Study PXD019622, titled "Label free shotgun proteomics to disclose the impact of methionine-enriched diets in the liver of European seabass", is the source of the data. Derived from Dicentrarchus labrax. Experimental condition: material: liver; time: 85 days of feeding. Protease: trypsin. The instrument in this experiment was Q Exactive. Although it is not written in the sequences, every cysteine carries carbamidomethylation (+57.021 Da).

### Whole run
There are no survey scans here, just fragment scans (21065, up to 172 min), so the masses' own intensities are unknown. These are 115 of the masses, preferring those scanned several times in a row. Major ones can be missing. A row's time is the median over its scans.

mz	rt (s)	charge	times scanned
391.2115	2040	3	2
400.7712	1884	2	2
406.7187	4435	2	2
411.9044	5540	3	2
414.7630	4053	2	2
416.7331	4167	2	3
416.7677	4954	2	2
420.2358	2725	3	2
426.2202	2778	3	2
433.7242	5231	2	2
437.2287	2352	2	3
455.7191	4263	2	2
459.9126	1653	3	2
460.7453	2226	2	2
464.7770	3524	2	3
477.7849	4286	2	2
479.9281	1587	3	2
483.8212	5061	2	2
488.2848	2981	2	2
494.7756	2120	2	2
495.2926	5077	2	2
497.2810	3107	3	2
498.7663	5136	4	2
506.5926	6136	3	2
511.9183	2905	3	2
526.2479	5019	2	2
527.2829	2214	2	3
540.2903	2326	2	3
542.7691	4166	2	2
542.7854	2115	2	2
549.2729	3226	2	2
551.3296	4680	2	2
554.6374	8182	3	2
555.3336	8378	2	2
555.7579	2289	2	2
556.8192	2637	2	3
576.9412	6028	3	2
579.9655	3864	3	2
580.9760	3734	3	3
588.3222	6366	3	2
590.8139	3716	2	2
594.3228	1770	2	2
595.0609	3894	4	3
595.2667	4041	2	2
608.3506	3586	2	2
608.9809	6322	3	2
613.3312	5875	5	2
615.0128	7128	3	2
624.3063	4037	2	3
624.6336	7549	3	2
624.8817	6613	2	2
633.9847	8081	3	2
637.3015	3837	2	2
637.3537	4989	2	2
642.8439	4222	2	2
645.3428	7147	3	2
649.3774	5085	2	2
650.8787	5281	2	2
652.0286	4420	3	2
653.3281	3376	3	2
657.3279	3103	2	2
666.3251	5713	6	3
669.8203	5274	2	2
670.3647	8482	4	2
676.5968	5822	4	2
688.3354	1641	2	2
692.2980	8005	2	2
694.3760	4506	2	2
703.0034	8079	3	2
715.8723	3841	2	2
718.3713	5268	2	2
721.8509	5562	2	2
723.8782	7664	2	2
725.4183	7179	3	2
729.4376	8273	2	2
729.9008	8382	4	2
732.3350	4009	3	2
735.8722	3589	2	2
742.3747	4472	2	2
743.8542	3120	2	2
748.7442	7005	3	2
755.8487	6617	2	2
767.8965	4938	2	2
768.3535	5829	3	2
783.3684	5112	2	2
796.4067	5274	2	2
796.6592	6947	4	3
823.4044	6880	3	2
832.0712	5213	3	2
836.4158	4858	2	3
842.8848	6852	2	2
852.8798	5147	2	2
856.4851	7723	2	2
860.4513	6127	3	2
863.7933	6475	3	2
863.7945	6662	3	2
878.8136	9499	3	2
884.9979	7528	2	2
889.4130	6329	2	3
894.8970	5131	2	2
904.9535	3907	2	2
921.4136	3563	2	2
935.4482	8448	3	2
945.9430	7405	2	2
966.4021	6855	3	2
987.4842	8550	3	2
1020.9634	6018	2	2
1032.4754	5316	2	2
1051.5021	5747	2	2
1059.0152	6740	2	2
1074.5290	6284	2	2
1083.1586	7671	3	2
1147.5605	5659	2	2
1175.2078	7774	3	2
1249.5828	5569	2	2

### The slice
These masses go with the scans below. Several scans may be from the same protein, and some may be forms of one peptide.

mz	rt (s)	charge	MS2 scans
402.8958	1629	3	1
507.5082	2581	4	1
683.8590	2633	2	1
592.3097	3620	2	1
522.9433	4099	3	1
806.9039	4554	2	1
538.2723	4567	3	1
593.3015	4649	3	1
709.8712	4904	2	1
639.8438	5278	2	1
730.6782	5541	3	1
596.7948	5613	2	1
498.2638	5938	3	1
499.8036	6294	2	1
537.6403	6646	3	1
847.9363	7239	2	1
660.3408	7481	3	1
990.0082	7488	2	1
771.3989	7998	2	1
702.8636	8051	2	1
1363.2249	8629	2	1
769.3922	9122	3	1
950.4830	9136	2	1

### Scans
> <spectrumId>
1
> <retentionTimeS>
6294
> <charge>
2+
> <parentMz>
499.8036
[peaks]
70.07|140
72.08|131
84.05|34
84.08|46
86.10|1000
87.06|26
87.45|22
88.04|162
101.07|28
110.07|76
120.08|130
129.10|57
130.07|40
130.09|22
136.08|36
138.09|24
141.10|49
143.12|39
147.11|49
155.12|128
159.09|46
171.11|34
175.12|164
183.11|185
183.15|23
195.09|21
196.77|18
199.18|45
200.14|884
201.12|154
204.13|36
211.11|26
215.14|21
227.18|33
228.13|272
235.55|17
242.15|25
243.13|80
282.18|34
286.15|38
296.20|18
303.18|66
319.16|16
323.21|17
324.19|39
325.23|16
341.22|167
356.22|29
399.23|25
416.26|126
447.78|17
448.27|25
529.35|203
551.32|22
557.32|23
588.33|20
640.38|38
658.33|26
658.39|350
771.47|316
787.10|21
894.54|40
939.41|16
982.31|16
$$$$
Annotation: 175.12 y1, 303.18 y2, 416.26 y3, 529.35 y4, 658.39 y5, 771.47 y6, 228.13 b2, 341.22 b3, 286.15 y2-NH3, 399.23 y3-NH3, 640.38 y5-H2O, 211.11 b2-NH3, 323.21 b3-H2O, 324.19 b3-NH3, 87.06 a1, 200.14 a2, 199.18 int(LL-CO), 215.14 int(LE-CO), 227.18 int(LL), 242.15 int(LQ), 243.13 int(LE), 356.22 int(LLE), 84.05 imm(E-H2O), 86.10 imm(L/I), 101.07 imm(Q)
Best match: NLLEILQR (98%)

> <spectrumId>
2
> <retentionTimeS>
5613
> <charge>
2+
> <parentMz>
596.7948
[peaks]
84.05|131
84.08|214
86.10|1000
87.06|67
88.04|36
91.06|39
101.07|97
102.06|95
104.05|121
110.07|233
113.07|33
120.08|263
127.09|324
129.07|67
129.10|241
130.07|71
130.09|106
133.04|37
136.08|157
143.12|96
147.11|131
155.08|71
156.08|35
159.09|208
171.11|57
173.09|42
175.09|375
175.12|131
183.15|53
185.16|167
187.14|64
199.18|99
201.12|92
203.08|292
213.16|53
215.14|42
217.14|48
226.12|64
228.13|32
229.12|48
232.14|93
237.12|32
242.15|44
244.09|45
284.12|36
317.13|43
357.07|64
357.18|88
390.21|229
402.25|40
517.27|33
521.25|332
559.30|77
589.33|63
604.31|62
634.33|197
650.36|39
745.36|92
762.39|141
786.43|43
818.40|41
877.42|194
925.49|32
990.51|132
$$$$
Annotation: 175.12 y1, 232.14 y2, 390.21 y4, 521.25 y5, 634.33 y6, 762.39 y7, 877.42 y8, 990.51 y9, 203.08 b2, 745.36 y7-NH3, 175.09 a2, 201.12 int(LD-CO), 229.12 int(LD), 242.15 int(QL), 244.09 int(DQ), 357.18 int(LDQ), 84.05 imm(Q-NH3), 86.10 imm(L/I), 88.04 imm(D), 101.07 imm(Q), 104.05 imm(M)
Best match: AMLDQLMGTGR (99%)

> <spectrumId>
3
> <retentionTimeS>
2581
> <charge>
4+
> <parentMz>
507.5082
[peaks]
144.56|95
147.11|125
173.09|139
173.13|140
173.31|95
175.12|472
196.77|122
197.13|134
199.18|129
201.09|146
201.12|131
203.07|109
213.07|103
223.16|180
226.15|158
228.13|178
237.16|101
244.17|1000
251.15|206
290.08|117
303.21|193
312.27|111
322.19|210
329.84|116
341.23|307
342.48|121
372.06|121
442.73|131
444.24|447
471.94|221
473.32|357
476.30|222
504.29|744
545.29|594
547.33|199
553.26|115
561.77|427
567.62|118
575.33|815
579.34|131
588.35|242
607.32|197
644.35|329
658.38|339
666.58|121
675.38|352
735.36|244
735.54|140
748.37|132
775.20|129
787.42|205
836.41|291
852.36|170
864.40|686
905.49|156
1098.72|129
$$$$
Annotation: 175.12 y1, 303.21 y2, 473.32 y4, 237.16 y4++, 588.35 y5, 675.38 y6, 905.49 y8, 251.15 b2, 607.32 b5, 561.77 b9++, 444.24 y8-H2O++, 223.16 a2
Best match: HLNLEYHSQMVSDAVKR (99%)

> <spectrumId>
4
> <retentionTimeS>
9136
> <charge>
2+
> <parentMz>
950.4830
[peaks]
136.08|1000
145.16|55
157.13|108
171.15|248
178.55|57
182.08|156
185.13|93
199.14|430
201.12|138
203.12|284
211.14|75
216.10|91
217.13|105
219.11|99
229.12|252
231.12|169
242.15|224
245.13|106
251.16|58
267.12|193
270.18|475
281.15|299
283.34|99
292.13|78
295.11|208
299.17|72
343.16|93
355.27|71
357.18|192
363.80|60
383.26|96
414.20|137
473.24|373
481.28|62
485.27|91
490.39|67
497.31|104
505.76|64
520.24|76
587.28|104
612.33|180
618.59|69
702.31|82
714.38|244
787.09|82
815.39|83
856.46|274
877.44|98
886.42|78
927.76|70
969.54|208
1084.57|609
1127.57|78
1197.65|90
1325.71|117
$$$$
Annotation: 182.08 y1, 281.15 y2, 199.14 b2, 270.18 b3, 383.26 b4, 497.31 b5, 612.33 b6, 856.46 b8, 969.54 b9, 1084.57 b10, 1197.65 b11, 1325.71 b12, 171.15 a2, 355.27 a4, 157.13 int(AI-CO), 185.13 int(AI), 201.12 int(ID-CO), 203.12 int(MV-CO), 217.13 int(PF-CO), 229.12 int(ID), 231.12 int(MV), 242.15 int(LQ), 245.13 int(PF), 267.12 int(YM-CO), 292.13 int(QY), 295.11 int(YM), 299.17 int(AIN), 343.16 int(IND), 357.18 int(DLQ), 414.20 int(AIND), 473.24 int(DPFI), 520.24 int(DLQY), 714.38 int(PFIDLQ), 136.08 imm(Y)
Best match: VVAINDPFIDLQYMVY (99%)

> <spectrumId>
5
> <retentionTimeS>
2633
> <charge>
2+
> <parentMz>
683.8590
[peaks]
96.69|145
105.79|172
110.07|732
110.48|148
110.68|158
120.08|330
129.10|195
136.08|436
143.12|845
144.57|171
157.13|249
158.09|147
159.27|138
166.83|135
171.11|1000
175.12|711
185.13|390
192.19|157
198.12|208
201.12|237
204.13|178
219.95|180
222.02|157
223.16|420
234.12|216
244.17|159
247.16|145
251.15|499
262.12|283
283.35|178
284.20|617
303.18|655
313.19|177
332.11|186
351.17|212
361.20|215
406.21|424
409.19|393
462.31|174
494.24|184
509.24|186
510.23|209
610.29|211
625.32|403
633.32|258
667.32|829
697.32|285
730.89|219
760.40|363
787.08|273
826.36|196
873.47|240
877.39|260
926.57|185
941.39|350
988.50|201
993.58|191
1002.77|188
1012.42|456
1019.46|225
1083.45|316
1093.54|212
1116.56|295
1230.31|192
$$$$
Annotation: 175.12 y1, 303.18 y2, 760.40 y7, 873.47 y8, 988.50 y9, 1116.56 y10, 251.15 b2, 494.24 b4, 158.09 y1-NH3, 361.20 b3-H2O, 223.16 a2, 110.07 imm(H)
Best match: HLQDIGTLADQR (99%)

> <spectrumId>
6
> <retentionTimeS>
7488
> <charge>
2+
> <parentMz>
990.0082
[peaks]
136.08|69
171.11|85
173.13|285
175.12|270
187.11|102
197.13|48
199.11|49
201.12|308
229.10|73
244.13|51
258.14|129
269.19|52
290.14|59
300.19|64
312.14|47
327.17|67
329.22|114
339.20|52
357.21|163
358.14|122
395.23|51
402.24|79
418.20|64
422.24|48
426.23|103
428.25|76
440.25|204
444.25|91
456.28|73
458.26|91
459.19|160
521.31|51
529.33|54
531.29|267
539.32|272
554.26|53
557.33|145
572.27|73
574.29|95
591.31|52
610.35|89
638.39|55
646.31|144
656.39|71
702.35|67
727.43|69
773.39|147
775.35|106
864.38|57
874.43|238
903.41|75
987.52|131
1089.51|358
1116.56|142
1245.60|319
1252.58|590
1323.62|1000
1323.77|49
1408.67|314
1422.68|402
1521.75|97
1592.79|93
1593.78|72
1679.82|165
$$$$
Annotation: 175.12 y1, 290.14 y2, 418.20 y3, 531.29 y4, 646.31 y5, 775.35 y6, 903.41 y7, 1089.51 y9, 1252.58 y10, 1323.62 y11, 1422.68 y12, 1592.79 y14, 1679.82 y15, 201.12 b2, 300.19 b3, 444.25 b5, 557.33 b6, 656.39 b7, 727.43 b8, 426.23 b5-H2O, 539.32 b6-H2O, 638.39 b7-H2O, 173.13 a2, 529.33 a6, 171.11 int(GL), 187.11 int(VS), 244.13 int(VSG), 258.14 int(SGL), 357.21 int(VSGL), 136.08 imm(Y)
Best match: TVVSGLVAYVSQEDLQDR (99%)

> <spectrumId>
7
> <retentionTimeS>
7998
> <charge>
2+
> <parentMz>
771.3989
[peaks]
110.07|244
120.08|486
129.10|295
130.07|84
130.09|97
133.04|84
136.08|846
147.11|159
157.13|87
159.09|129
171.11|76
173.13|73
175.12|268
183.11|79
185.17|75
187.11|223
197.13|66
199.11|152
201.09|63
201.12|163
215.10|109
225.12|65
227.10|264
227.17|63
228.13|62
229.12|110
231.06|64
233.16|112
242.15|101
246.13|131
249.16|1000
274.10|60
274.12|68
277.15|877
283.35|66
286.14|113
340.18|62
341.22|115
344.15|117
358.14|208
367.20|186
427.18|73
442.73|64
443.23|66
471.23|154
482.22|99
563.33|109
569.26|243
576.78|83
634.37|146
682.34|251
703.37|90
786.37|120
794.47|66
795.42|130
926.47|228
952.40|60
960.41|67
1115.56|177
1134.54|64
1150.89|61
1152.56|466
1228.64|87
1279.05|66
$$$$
Annotation: 147.11 y1, 367.20 y3, 482.22 y4, 569.26 y5, 682.34 y6, 795.42 y7, 926.47 y8, 1152.56 y10, 576.78 y10++, 277.15 b2, 129.10 y1-H2O, 130.09 y1-NH3, 187.11 y2-NH3, 1134.54 y10-H2O, 249.16 a2, 173.13 int(IS-CO), 183.11 int(IS-H2O), 199.11 int(PE-CO), 201.12 int(IS), 227.10 int(PE), 227.17 int(LL), 340.18 int(LPE), 358.14 int(PEM), 471.23 int(LPEM), 136.08 imm(Y)
Best match: YLLPEMIISDYGK (99%)

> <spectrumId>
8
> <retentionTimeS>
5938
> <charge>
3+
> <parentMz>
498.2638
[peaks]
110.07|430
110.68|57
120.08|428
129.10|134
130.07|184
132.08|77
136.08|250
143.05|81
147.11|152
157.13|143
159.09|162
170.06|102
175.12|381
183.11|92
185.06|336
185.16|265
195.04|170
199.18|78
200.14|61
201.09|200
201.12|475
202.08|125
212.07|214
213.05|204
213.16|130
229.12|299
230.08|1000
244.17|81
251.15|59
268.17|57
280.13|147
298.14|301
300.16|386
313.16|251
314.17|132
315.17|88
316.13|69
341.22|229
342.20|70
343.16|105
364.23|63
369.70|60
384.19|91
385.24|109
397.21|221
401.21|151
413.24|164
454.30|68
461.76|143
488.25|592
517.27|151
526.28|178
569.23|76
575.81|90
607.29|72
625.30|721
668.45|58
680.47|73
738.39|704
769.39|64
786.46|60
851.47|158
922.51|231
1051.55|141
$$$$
Annotation: 175.12 y1, 401.21 y3, 488.25 y4, 625.30 y5, 313.16 y5++, 738.39 y6, 369.70 y6++, 851.47 y7, 922.51 y8, 461.76 y8++, 1051.55 y9, 526.28 y9++, 575.81 y10++, 230.08 b2, 343.16 b3, 384.19 y3-NH3, 607.29 y5-H2O, 517.27 y9-H2O++, 212.07 b2-H2O, 213.05 b2-NH3, 202.08 a2, 315.17 a3, 185.16 int(IV-CO), 201.09 int(EA), 201.12 int(VE-CO), 213.16 int(IV), 229.12 int(VE), 251.15 int(IH), 300.16 int(VEA), 314.17 int(EAI), 342.20 int(IVE), 364.23 int(IIH), 413.24 int(IVEA), 110.07 imm(H)
Best match: DNIVEAIIHSPER (99%)

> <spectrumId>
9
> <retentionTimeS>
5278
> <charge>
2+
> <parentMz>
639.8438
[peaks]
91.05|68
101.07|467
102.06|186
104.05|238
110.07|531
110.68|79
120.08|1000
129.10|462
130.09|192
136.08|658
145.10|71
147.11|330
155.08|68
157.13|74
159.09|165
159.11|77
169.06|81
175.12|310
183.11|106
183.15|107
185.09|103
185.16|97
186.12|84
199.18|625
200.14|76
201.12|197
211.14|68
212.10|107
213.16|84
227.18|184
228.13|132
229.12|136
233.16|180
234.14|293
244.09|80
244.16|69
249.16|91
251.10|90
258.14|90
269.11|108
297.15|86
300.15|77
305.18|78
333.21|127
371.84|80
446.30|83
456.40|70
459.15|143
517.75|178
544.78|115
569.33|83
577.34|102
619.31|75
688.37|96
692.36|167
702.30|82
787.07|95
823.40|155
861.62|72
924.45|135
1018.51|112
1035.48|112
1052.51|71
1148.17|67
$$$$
Annotation: 147.11 y1, 234.14 y2, 333.21 y3, 446.30 y4, 577.34 y5, 692.36 y6, 823.40 y7, 924.45 y8, 1052.51 y9, 227.18 b2, 129.10 y1-H2O, 130.09 y1-NH3, 1035.48 y9-NH3, 517.75 y9-H2O++, 199.18 a2, 101.07 imm(Q), 104.05 imm(M)
Best match: LLQTMDMIVSK (99%)

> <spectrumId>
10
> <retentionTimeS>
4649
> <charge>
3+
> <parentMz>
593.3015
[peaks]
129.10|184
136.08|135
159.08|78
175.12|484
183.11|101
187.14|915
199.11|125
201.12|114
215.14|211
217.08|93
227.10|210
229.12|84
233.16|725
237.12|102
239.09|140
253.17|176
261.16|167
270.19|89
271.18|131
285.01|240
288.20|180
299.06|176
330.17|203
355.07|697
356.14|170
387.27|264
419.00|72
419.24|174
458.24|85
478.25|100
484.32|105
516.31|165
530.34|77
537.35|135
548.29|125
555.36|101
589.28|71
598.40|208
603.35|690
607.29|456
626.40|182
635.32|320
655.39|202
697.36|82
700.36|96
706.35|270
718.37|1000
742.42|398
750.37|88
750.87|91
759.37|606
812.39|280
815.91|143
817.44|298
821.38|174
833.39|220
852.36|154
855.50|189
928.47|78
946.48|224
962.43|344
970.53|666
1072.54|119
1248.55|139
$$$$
Annotation: 175.12 y1, 288.20 y2, 419.24 y3, 548.29 y4, 635.32 y5, 706.35 y6, 821.38 y7, 1248.55 y12, 759.37 y14++, 815.91 y15++, 261.16 b2, 530.34 b4, 1072.54 b10, 270.19 y2-H2O, 271.18 y2-NH3, 750.37 y14-H2O++, 607.29 b12-NH3++, 233.16 a2, 750.87 y14-H2O++ isotope
Best match: FILRPGGSEDASEMLR (99%)

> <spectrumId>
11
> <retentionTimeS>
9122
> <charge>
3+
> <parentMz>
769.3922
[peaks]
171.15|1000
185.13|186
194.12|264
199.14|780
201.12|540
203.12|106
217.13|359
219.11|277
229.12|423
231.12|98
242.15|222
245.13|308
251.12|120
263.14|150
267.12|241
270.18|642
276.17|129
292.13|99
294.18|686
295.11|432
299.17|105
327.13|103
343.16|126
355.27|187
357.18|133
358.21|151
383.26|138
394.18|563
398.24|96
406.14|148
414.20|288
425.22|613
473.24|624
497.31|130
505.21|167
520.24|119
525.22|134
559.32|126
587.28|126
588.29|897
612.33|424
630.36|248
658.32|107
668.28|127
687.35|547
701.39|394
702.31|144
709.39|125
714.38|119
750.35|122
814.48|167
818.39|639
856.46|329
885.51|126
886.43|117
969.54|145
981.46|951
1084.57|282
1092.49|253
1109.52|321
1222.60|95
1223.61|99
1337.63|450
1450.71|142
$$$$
Against scan 4, the neutral mass is about 406.20 Da heavier. The peaks in common include that scan's b2, b3, b4, b5, b6, b8, b9 and b10. Moved by the same mass: that scan's y1 to 588.29 (y4 here), y2 to 687.35 (y5 here).
Annotation: 294.18 y2, 425.22 y3, 588.29 y4, 687.35 y5, 818.39 y6, 981.46 y7, 1109.52 y8, 1222.60 y9, 1337.63 y10, 1450.71 y11, 199.14 b2, 270.18 b3, 383.26 b4, 497.31 b5, 612.33 b6, 709.39 b7, 856.46 b8, 969.54 b9, 1084.57 b10, 276.17 y2-H2O, 1092.49 y8-NH3, 171.15 a2, 355.27 a4, 185.13 int(AI), 201.12 int(ID-CO), 203.12 int(MV-CO), 217.13 int(PF-CO), 229.12 int(ID), 231.12 int(MV), 242.15 int(LQ), 245.13 int(PF), 263.14 int(VY), 267.12 int(YM-CO), 292.13 int(QY), 295.11 int(YM), 299.17 int(AIN), 327.13 int(NDP), 343.16 int(IND), 357.18 int(DLQ), 358.21 int(PFI), 394.18 int(YMV), 398.24 int(VAIN), 414.20 int(AIND), 473.24 int(DPFI), 520.24 int(DLQY), 525.22 int(MVYM), 714.38 int(PFIDLQ), 1223.61 y9 isotope
Best match: VVAINDPFIDLQYMVYMFK (99%)

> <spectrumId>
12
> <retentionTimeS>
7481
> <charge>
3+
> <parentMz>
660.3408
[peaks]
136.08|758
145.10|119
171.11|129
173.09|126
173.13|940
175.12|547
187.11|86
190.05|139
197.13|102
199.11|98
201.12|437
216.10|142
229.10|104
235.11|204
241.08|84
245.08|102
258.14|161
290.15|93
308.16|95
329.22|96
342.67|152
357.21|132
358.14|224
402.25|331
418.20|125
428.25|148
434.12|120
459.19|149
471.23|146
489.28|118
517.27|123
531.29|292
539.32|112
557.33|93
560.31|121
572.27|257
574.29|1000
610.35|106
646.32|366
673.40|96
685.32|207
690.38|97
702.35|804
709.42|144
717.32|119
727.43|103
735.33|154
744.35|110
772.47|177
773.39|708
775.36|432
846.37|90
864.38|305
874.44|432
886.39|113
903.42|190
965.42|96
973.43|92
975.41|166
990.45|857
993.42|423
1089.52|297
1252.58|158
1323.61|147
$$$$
Same neutral mass as scan 6, at another charge and at about the same time. Shared peaks include scan 6's y3, y4, y5, y6, y7, y9, y10 and y11.
Annotation: 175.12 y1, 290.15 y2, 418.20 y3, 531.29 y4, 646.32 y5, 775.36 y6, 903.42 y7, 990.45 y8, 1089.52 y9, 1252.58 y10, 1323.61 y11, 201.12 b2, 557.33 b6, 727.43 b8, 886.39 y7-NH3, 973.43 y8-NH3, 539.32 b6-H2O, 709.42 b8-H2O, 173.13 a2, 171.11 int(GL), 187.11 int(VS), 216.10 int(SQ), 235.11 int(AY), 245.08 int(ED), 258.14 int(SGL), 357.21 int(VSGL), 136.08 imm(Y)
Best match: TVVSGLVAYVSQEDLQDR (99%)

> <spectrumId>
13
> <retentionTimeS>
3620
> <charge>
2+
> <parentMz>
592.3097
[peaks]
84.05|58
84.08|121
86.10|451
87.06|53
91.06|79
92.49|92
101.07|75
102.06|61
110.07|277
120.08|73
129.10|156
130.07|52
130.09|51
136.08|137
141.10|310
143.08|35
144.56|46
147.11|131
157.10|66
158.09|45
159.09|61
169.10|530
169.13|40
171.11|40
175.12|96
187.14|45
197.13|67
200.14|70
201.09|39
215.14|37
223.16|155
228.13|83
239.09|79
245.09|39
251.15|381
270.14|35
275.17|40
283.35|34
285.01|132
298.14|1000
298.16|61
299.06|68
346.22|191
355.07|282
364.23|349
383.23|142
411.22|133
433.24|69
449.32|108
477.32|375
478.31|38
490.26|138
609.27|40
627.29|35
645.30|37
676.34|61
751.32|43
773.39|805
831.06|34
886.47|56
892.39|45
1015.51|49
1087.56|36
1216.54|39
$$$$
Annotation: 147.11 y1, 275.17 y3, 433.24 y5, 490.26 y6, 676.34 y7, 773.39 y8, 886.47 y9, 1015.51 y10, 169.10 b2, 298.14 b3, 411.22 b4, 129.10 y1-H2O, 130.09 y1-NH3, 200.14 y2-H2O, 141.10 a2, 270.14 a3, 383.23 a4, 201.09 int(AE), 84.05 imm(E-H2O), 84.08 imm(K-NH3), 86.10 imm(L/I), 102.06 imm(E), 159.09 imm(W)
Best match: PAEIPWGSAGAK (99%)

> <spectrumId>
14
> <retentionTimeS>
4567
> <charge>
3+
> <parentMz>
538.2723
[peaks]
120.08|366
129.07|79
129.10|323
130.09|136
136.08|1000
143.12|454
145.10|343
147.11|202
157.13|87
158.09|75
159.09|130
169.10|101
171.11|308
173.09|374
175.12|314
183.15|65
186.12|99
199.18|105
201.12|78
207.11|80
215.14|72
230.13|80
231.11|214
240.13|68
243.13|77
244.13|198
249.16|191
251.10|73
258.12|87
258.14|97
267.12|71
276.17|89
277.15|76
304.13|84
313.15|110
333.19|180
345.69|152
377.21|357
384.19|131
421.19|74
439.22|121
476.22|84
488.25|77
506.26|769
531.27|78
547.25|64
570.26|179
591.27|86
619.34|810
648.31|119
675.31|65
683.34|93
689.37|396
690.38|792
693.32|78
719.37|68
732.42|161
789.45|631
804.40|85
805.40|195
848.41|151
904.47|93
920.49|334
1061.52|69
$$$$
Annotation: 175.12 y1, 276.17 y2, 377.21 y3, 506.26 y4, 619.34 y5, 732.42 y6, 789.45 y7, 920.49 y8, 173.09 b2, 244.13 b3, 693.32 b7, 158.09 y1-NH3, 488.25 y4-H2O, 476.22 b5-H2O, 547.25 b6-H2O, 675.31 b7-H2O, 145.10 a2, 143.12 int(GL-CO), 171.11 int(GL), 215.14 int(IE-CO), 243.13 int(IE), 251.10 int(YS), 136.08 imm(Y)
Best match: TAAYSAQMGLIETTR (99%)

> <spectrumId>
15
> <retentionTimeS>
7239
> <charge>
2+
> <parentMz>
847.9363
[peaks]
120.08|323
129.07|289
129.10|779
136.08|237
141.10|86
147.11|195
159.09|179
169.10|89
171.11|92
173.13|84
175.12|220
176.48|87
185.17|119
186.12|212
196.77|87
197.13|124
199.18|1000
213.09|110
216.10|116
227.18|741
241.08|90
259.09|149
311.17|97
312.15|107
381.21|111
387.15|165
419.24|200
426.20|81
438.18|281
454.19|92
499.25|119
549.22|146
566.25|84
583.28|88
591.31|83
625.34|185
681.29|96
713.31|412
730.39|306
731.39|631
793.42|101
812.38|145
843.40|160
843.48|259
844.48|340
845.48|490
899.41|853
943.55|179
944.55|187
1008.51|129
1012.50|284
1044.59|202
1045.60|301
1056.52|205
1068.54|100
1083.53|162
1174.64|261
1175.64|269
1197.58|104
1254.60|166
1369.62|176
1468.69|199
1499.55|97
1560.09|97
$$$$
Annotation: 147.11 y1, 438.18 y3, 566.25 y4, 713.31 y5, 812.38 y6, 899.41 y7, 1012.50 y8, 1083.53 y9, 1197.58 y10, 1254.60 y11, 1369.62 y12, 1468.69 y13, 227.18 b2, 129.10 y1-H2O, 549.22 y4-NH3, 199.18 a2, 120.08 imm(F)
Best match: LIVDGNAISVFQCMK (99%)

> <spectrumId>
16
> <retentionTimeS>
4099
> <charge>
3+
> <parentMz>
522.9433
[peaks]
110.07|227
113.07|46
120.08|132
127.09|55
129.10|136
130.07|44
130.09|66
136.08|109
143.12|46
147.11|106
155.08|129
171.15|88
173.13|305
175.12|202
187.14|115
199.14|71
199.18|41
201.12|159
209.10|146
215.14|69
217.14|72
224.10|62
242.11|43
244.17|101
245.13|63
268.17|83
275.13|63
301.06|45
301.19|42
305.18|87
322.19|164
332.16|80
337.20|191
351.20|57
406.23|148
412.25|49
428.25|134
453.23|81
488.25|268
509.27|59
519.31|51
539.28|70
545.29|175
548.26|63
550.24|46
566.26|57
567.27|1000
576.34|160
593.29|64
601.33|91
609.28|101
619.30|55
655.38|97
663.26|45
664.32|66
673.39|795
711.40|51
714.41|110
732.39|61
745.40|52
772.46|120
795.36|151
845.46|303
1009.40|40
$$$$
Annotation: 147.11 y1, 305.18 y3, 406.23 y4, 519.31 y5, 576.34 y6, 673.39 y7, 337.20 y7++, 772.46 y8, 209.10 b2, 322.19 b3, 453.23 b4, 567.27 b5, 664.32 b6, 795.36 b7, 129.10 y1-H2O, 130.09 y1-NH3, 655.38 y7-H2O, 550.24 b5-NH3, 539.28 a5, 127.09 int(PG-CO), 155.08 int(PG), 187.14 int(LT-CO), 215.14 int(LT), 217.14 int(LM-CO), 245.13 int(LM), 268.17 int(PGL), 110.07 imm(H)
Best match: AHLMNPMVPGLTGTK (99%)

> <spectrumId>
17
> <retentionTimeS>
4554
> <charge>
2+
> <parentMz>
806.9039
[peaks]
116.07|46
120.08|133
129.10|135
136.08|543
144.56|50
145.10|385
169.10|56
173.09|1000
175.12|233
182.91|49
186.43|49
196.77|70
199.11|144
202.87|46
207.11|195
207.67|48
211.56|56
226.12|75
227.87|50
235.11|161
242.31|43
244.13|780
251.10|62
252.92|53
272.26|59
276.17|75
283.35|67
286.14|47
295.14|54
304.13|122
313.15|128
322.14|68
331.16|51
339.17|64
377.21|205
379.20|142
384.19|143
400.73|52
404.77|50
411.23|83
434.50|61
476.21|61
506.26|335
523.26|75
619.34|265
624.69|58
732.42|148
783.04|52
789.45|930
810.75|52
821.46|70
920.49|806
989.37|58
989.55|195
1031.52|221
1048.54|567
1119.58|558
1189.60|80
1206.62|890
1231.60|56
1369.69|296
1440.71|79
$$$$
The same neutral mass as scan 14, at another charge and at about the same time. Recurring here: scan 14's y1, y2, y3, y4, y5, y6, y7 and y8.
Annotation: 175.12 y1, 276.17 y2, 377.21 y3, 506.26 y4, 619.34 y5, 732.42 y6, 789.45 y7, 920.49 y8, 1048.54 y9, 1119.58 y10, 1206.62 y11, 1369.69 y12, 1440.71 y13, 173.09 b2, 244.13 b3, 1031.52 y9-NH3, 226.12 b3-H2O, 476.21 b5-H2O, 145.10 a2, 207.11 int(AY-CO), 235.11 int(AY), 251.10 int(YS), 304.13 int(AYS-H2O), 322.14 int(AYS), 136.08 imm(Y)
Best match: TAAYSAQMGLIETTR (99%)

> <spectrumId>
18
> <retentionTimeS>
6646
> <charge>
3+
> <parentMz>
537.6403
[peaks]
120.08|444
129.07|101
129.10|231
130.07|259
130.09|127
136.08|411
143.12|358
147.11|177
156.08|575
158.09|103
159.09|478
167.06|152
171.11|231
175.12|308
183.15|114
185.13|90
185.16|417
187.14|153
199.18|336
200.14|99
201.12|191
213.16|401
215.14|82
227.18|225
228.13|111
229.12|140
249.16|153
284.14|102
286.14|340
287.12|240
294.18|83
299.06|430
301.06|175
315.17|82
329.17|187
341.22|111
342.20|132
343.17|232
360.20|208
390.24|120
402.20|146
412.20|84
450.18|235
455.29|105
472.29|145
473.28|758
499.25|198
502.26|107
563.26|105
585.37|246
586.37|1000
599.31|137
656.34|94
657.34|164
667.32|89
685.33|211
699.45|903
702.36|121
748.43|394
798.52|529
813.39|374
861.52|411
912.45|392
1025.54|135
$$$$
Annotation: 175.12 y1, 360.20 y3, 473.28 y4, 586.37 y5, 699.45 y6, 798.52 y7, 315.17 b3, 402.20 b4, 499.25 b5, 685.33 b6, 343.17 b6++, 813.39 b7, 912.45 b8, 1025.54 b9, 158.09 y1-NH3, 667.32 b6-H2O, 657.34 a6, 341.22 int(QVL), 412.20 int(PWQ), 159.09 imm(W)
Best match: KGESPWQVLLLNAR (99%)

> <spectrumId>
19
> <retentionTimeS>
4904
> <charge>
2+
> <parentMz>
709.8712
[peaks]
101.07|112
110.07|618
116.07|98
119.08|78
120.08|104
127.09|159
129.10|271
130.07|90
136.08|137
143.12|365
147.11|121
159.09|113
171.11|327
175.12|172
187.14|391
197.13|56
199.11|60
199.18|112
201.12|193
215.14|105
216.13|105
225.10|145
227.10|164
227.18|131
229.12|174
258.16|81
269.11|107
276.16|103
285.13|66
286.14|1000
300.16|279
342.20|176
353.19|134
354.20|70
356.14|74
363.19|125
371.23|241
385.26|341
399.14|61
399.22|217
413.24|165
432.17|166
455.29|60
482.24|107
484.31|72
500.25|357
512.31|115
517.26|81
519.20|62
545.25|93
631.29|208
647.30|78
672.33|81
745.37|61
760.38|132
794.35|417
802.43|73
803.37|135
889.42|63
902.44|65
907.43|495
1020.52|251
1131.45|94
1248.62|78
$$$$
Annotation: 276.16 y2, 363.19 y3, 500.25 y4, 631.29 y5, 794.35 y6, 907.43 y7, 1020.52 y8, 1248.62 y10, 171.11 b2, 286.14 b3, 399.22 b4, 512.31 b5, 482.24 y4-H2O, 889.42 y7-H2O, 143.12 a2, 371.23 a4, 484.31 a5, 199.18 int(LL-CO), 201.12 int(DL-CO), 216.13 int(SK), 225.10 int(HS), 227.18 int(LL), 229.12 int(DL), 269.11 int(MH), 300.16 int(ADL), 342.20 int(DLL), 353.19 int(HSK), 356.14 int(MHS), 413.24 int(ADLL), 432.17 int(YMH), 455.29 int(DLLL), 519.20 int(YMHS), 545.25 int(LYMH), 110.07 imm(H), 136.08 imm(Y)
Best match: VADLLLYMHSKE (99%)

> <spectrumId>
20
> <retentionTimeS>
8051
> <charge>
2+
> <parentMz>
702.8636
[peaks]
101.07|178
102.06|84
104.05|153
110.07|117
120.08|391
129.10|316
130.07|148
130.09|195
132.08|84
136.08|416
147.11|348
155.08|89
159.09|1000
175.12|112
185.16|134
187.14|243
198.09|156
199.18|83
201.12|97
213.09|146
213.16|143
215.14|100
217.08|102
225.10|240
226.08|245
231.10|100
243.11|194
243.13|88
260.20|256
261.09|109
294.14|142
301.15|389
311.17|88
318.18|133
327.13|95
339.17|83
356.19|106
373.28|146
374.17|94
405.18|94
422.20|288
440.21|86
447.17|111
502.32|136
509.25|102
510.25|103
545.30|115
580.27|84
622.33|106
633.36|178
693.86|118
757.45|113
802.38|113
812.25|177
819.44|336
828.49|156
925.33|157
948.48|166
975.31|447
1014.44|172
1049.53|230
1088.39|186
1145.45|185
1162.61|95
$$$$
Annotation: 147.11 y1, 260.20 y2, 373.28 y3, 502.32 y4, 633.36 y5, 819.44 y6, 948.48 y7, 1049.53 y8, 1162.61 y9, 243.11 b2, 356.19 b3, 129.10 y1-H2O, 130.09 y1-NH3, 225.10 b2-H2O, 226.08 b2-NH3, 339.17 b3-NH3, 440.21 b4-NH3, 1014.44 b8-H2O, 101.07 a1, 693.86 parent-H2O++, 187.14 int(LT-CO), 213.09 int(TE-H2O), 215.14 int(LT), 231.10 int(TE), 243.13 int(EI), 261.09 int(ME), 374.17 int(MEI), 447.17 int(EWM), 102.06 imm(E), 104.05 imm(M), 159.09 imm(W)
Best match: QNLTEWMEILK (99%)

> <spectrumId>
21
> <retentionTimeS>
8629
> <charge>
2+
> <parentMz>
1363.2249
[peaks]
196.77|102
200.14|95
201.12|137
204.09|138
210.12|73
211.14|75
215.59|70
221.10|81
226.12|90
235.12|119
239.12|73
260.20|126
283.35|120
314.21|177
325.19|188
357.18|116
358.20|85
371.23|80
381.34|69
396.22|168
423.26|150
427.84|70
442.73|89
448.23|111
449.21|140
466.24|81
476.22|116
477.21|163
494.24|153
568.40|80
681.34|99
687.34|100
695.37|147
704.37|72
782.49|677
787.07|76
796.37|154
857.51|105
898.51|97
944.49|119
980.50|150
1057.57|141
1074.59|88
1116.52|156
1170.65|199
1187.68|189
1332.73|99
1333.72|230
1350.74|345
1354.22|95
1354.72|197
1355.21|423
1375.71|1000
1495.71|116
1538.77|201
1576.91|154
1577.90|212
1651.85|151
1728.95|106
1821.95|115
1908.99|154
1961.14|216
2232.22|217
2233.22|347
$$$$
Annotation: 260.20 y2, 423.26 y3, 681.34 y5, 796.37 y6, 980.50 y8, 1375.71 y12, 1538.77 y13, 1651.85 y14, 1821.95 y16, 1908.99 y17, 2232.22 y20, 357.18 b3, 494.24 b4, 704.37 b6, 1074.59 b10, 1187.68 b11, 1350.74 b12, 210.12 b2-H2O, 476.22 b4-H2O, 477.21 b4-NH3, 687.34 b6-NH3, 944.49 b9-NH3, 1057.57 b10-NH3, 1170.65 b11-NH3, 1332.73 b12-H2O, 1333.72 b12-NH3, 1728.95 b16-NH3, 200.14 a2, 466.24 a4, 1354.22 parent-H2O++, 1354.72 parent-NH3++, 201.12 int(LS), 211.14 int(PL), 235.12 int(HP), 314.21 int(LLS), 396.22 int(PGLQ), 1355.21 parent-NH3++ isotope, 2233.22 y20 isotope
Best match: QVEHPLLSGLLYPGLQALDEEYLK (99%)

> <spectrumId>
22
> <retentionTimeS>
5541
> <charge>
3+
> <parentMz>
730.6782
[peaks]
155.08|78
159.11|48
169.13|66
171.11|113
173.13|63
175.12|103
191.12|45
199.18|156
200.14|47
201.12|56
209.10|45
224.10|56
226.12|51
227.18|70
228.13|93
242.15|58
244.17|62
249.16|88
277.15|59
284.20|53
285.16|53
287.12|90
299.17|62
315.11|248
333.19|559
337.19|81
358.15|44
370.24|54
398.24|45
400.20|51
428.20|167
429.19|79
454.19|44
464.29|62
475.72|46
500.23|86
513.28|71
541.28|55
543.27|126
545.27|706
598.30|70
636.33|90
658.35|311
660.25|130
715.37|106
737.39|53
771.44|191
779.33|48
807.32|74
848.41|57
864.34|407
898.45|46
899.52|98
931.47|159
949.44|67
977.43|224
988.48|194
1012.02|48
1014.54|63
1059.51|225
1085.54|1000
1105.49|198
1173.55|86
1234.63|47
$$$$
Annotation: 175.12 y1, 333.19 y3, 545.27 y5, 658.35 y6, 771.44 y7, 931.47 y8, 988.48 y9, 1085.54 y10, 543.27 y10++, 358.15 b3, 429.19 b4, 500.23 b5, 660.25 b6, 807.32 b7, 864.34 b8, 977.43 b9, 1105.49 b10, 598.30 y11-H2O++, 779.33 a7, 949.44 a9, 155.08 int(PG), 171.11 int(GL), 199.18 int(LL-CO), 209.10 int(HA), 226.12 int(QP), 227.18 int(LL), 242.15 int(LQ), 299.17 int(GLQ), 315.11 int(PGC), 428.20 int(PGCL), 541.28 int(PGCLL)
Best match: YGHAACFGLQPGCLLPDGTR (99%)

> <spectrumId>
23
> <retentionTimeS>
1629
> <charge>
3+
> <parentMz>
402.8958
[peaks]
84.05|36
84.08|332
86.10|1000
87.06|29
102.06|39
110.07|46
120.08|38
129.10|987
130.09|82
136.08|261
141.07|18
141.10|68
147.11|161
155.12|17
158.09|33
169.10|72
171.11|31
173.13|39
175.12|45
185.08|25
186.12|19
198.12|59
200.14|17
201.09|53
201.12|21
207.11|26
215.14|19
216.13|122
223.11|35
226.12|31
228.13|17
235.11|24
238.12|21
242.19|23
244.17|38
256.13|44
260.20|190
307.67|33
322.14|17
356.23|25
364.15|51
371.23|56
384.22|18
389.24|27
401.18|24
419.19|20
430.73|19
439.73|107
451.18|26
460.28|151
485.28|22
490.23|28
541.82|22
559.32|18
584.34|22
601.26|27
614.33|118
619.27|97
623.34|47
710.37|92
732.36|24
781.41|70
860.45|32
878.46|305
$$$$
Annotation: 147.11 y1, 260.20 y2, 389.24 y3, 460.28 y4, 623.34 y5, 710.37 y6, 781.41 y7, 878.46 y8, 439.73 y8++, 201.12 b2, 584.34 b6, 129.10 y1-H2O, 130.09 y1-NH3, 242.19 y2-H2O, 371.23 y3-H2O, 860.45 y8-H2O, 430.73 y8-H2O++, 173.13 a2, 141.10 int(PA-CO), 169.10 int(PA), 198.12 int(SK-H2O), 201.09 int(AE), 207.11 int(YA-CO), 216.13 int(SK), 235.11 int(YA), 238.12 int(PAS-H2O), 256.13 int(PAS), 322.14 int(ASY), 364.15 int(YAE), 384.22 int(SKPA), 419.19 int(PASY), 451.18 int(SYAE), 490.23 int(PASYA), 619.27 int(PASYAE), 84.05 imm(E-H2O), 84.08 imm(K-NH3), 86.10 imm(L/I), 102.06 imm(E), 136.08 imm(Y)
Best match: LSKPASYAEIK (99%)

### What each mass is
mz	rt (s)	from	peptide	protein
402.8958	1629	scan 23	LSKPASYAEIK	gapdhs
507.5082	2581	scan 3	HLNLEYHSQMVSDAVKR	IDH3B
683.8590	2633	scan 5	HLQDIGTLADQR	ipo7
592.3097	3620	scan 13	PAEIPWGSAGAK	gapdhs
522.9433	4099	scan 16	AHLMNPMVPGLTGTK	yars1
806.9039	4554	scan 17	TAAYSAQMGLIETTR	echdc2
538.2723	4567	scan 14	TAAYSAQMGLIETTR	echdc2
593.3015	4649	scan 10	FILRPGGSEDASEMLR	thop1
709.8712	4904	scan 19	VADLLLYMHSKE	gapdhs
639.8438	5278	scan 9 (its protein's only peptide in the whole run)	LLQTMDMIVSK	si:ch73-390b10.2 (rests on one peptide)
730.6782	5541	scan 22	YGHAACFGLQPGCLLPDGTR	thop1
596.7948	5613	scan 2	AMLDQLMGTGR	Zgc:158803 (A0A8C4ERW5)
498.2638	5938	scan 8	DNIVEAIIHSPER	ipo7
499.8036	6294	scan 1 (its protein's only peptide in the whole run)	NLLEILQR	fas (rests on one peptide)
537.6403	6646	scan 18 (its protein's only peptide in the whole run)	KGESPWQVLLLNAR	proca (rests on one peptide)
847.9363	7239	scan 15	LIVDGNAISVFQCMK	gapdhs
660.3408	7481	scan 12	TVVSGLVAYVSQEDLQDR	yars1
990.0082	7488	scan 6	TVVSGLVAYVSQEDLQDR	yars1
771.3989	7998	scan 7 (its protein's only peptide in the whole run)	YLLPEMIISDYGK	ctdsplb (rests on one peptide)
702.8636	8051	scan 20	QNLTEWMEILK	ipo7
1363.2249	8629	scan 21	QVEHPLLSGLLYPGLQALDEEYLK	yars1
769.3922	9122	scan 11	VVAINDPFIDLQYMVYMFK	gapdhs
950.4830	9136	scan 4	VVAINDPFIDLQYMVY	gapdhs

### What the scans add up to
- Scans 4, 11, 13, 15, 19 and 23: 6 peptides of Glyceraldehyde-3-phosphate dehydrogenase (gapdhs, A0A8C4DI57). These scans cover residues 29-47, 66-92, 249-259 and 324-335 of its 335 residues.
- Scans 5, 8 and 20: 3 peptides of Importin 7 (ipo7, A0A8C4EP22). These scans cover residues 93-105, 223-233 and 992-1003 of its 1051 residues.
- Scans 6, 12, 16 and 21: 3 peptides of Tyrosine--tRNA ligase (yars1, A0A8C4F954). These scans cover residues 155-178, 208-222 and 407-424 of its 534 residues.
- Scans 10 and 22: 2 peptides of Thimet oligopeptidase (thop1, A0A8C4EC02). These scans cover residues 454-473 and 676-691 of its 721 residues.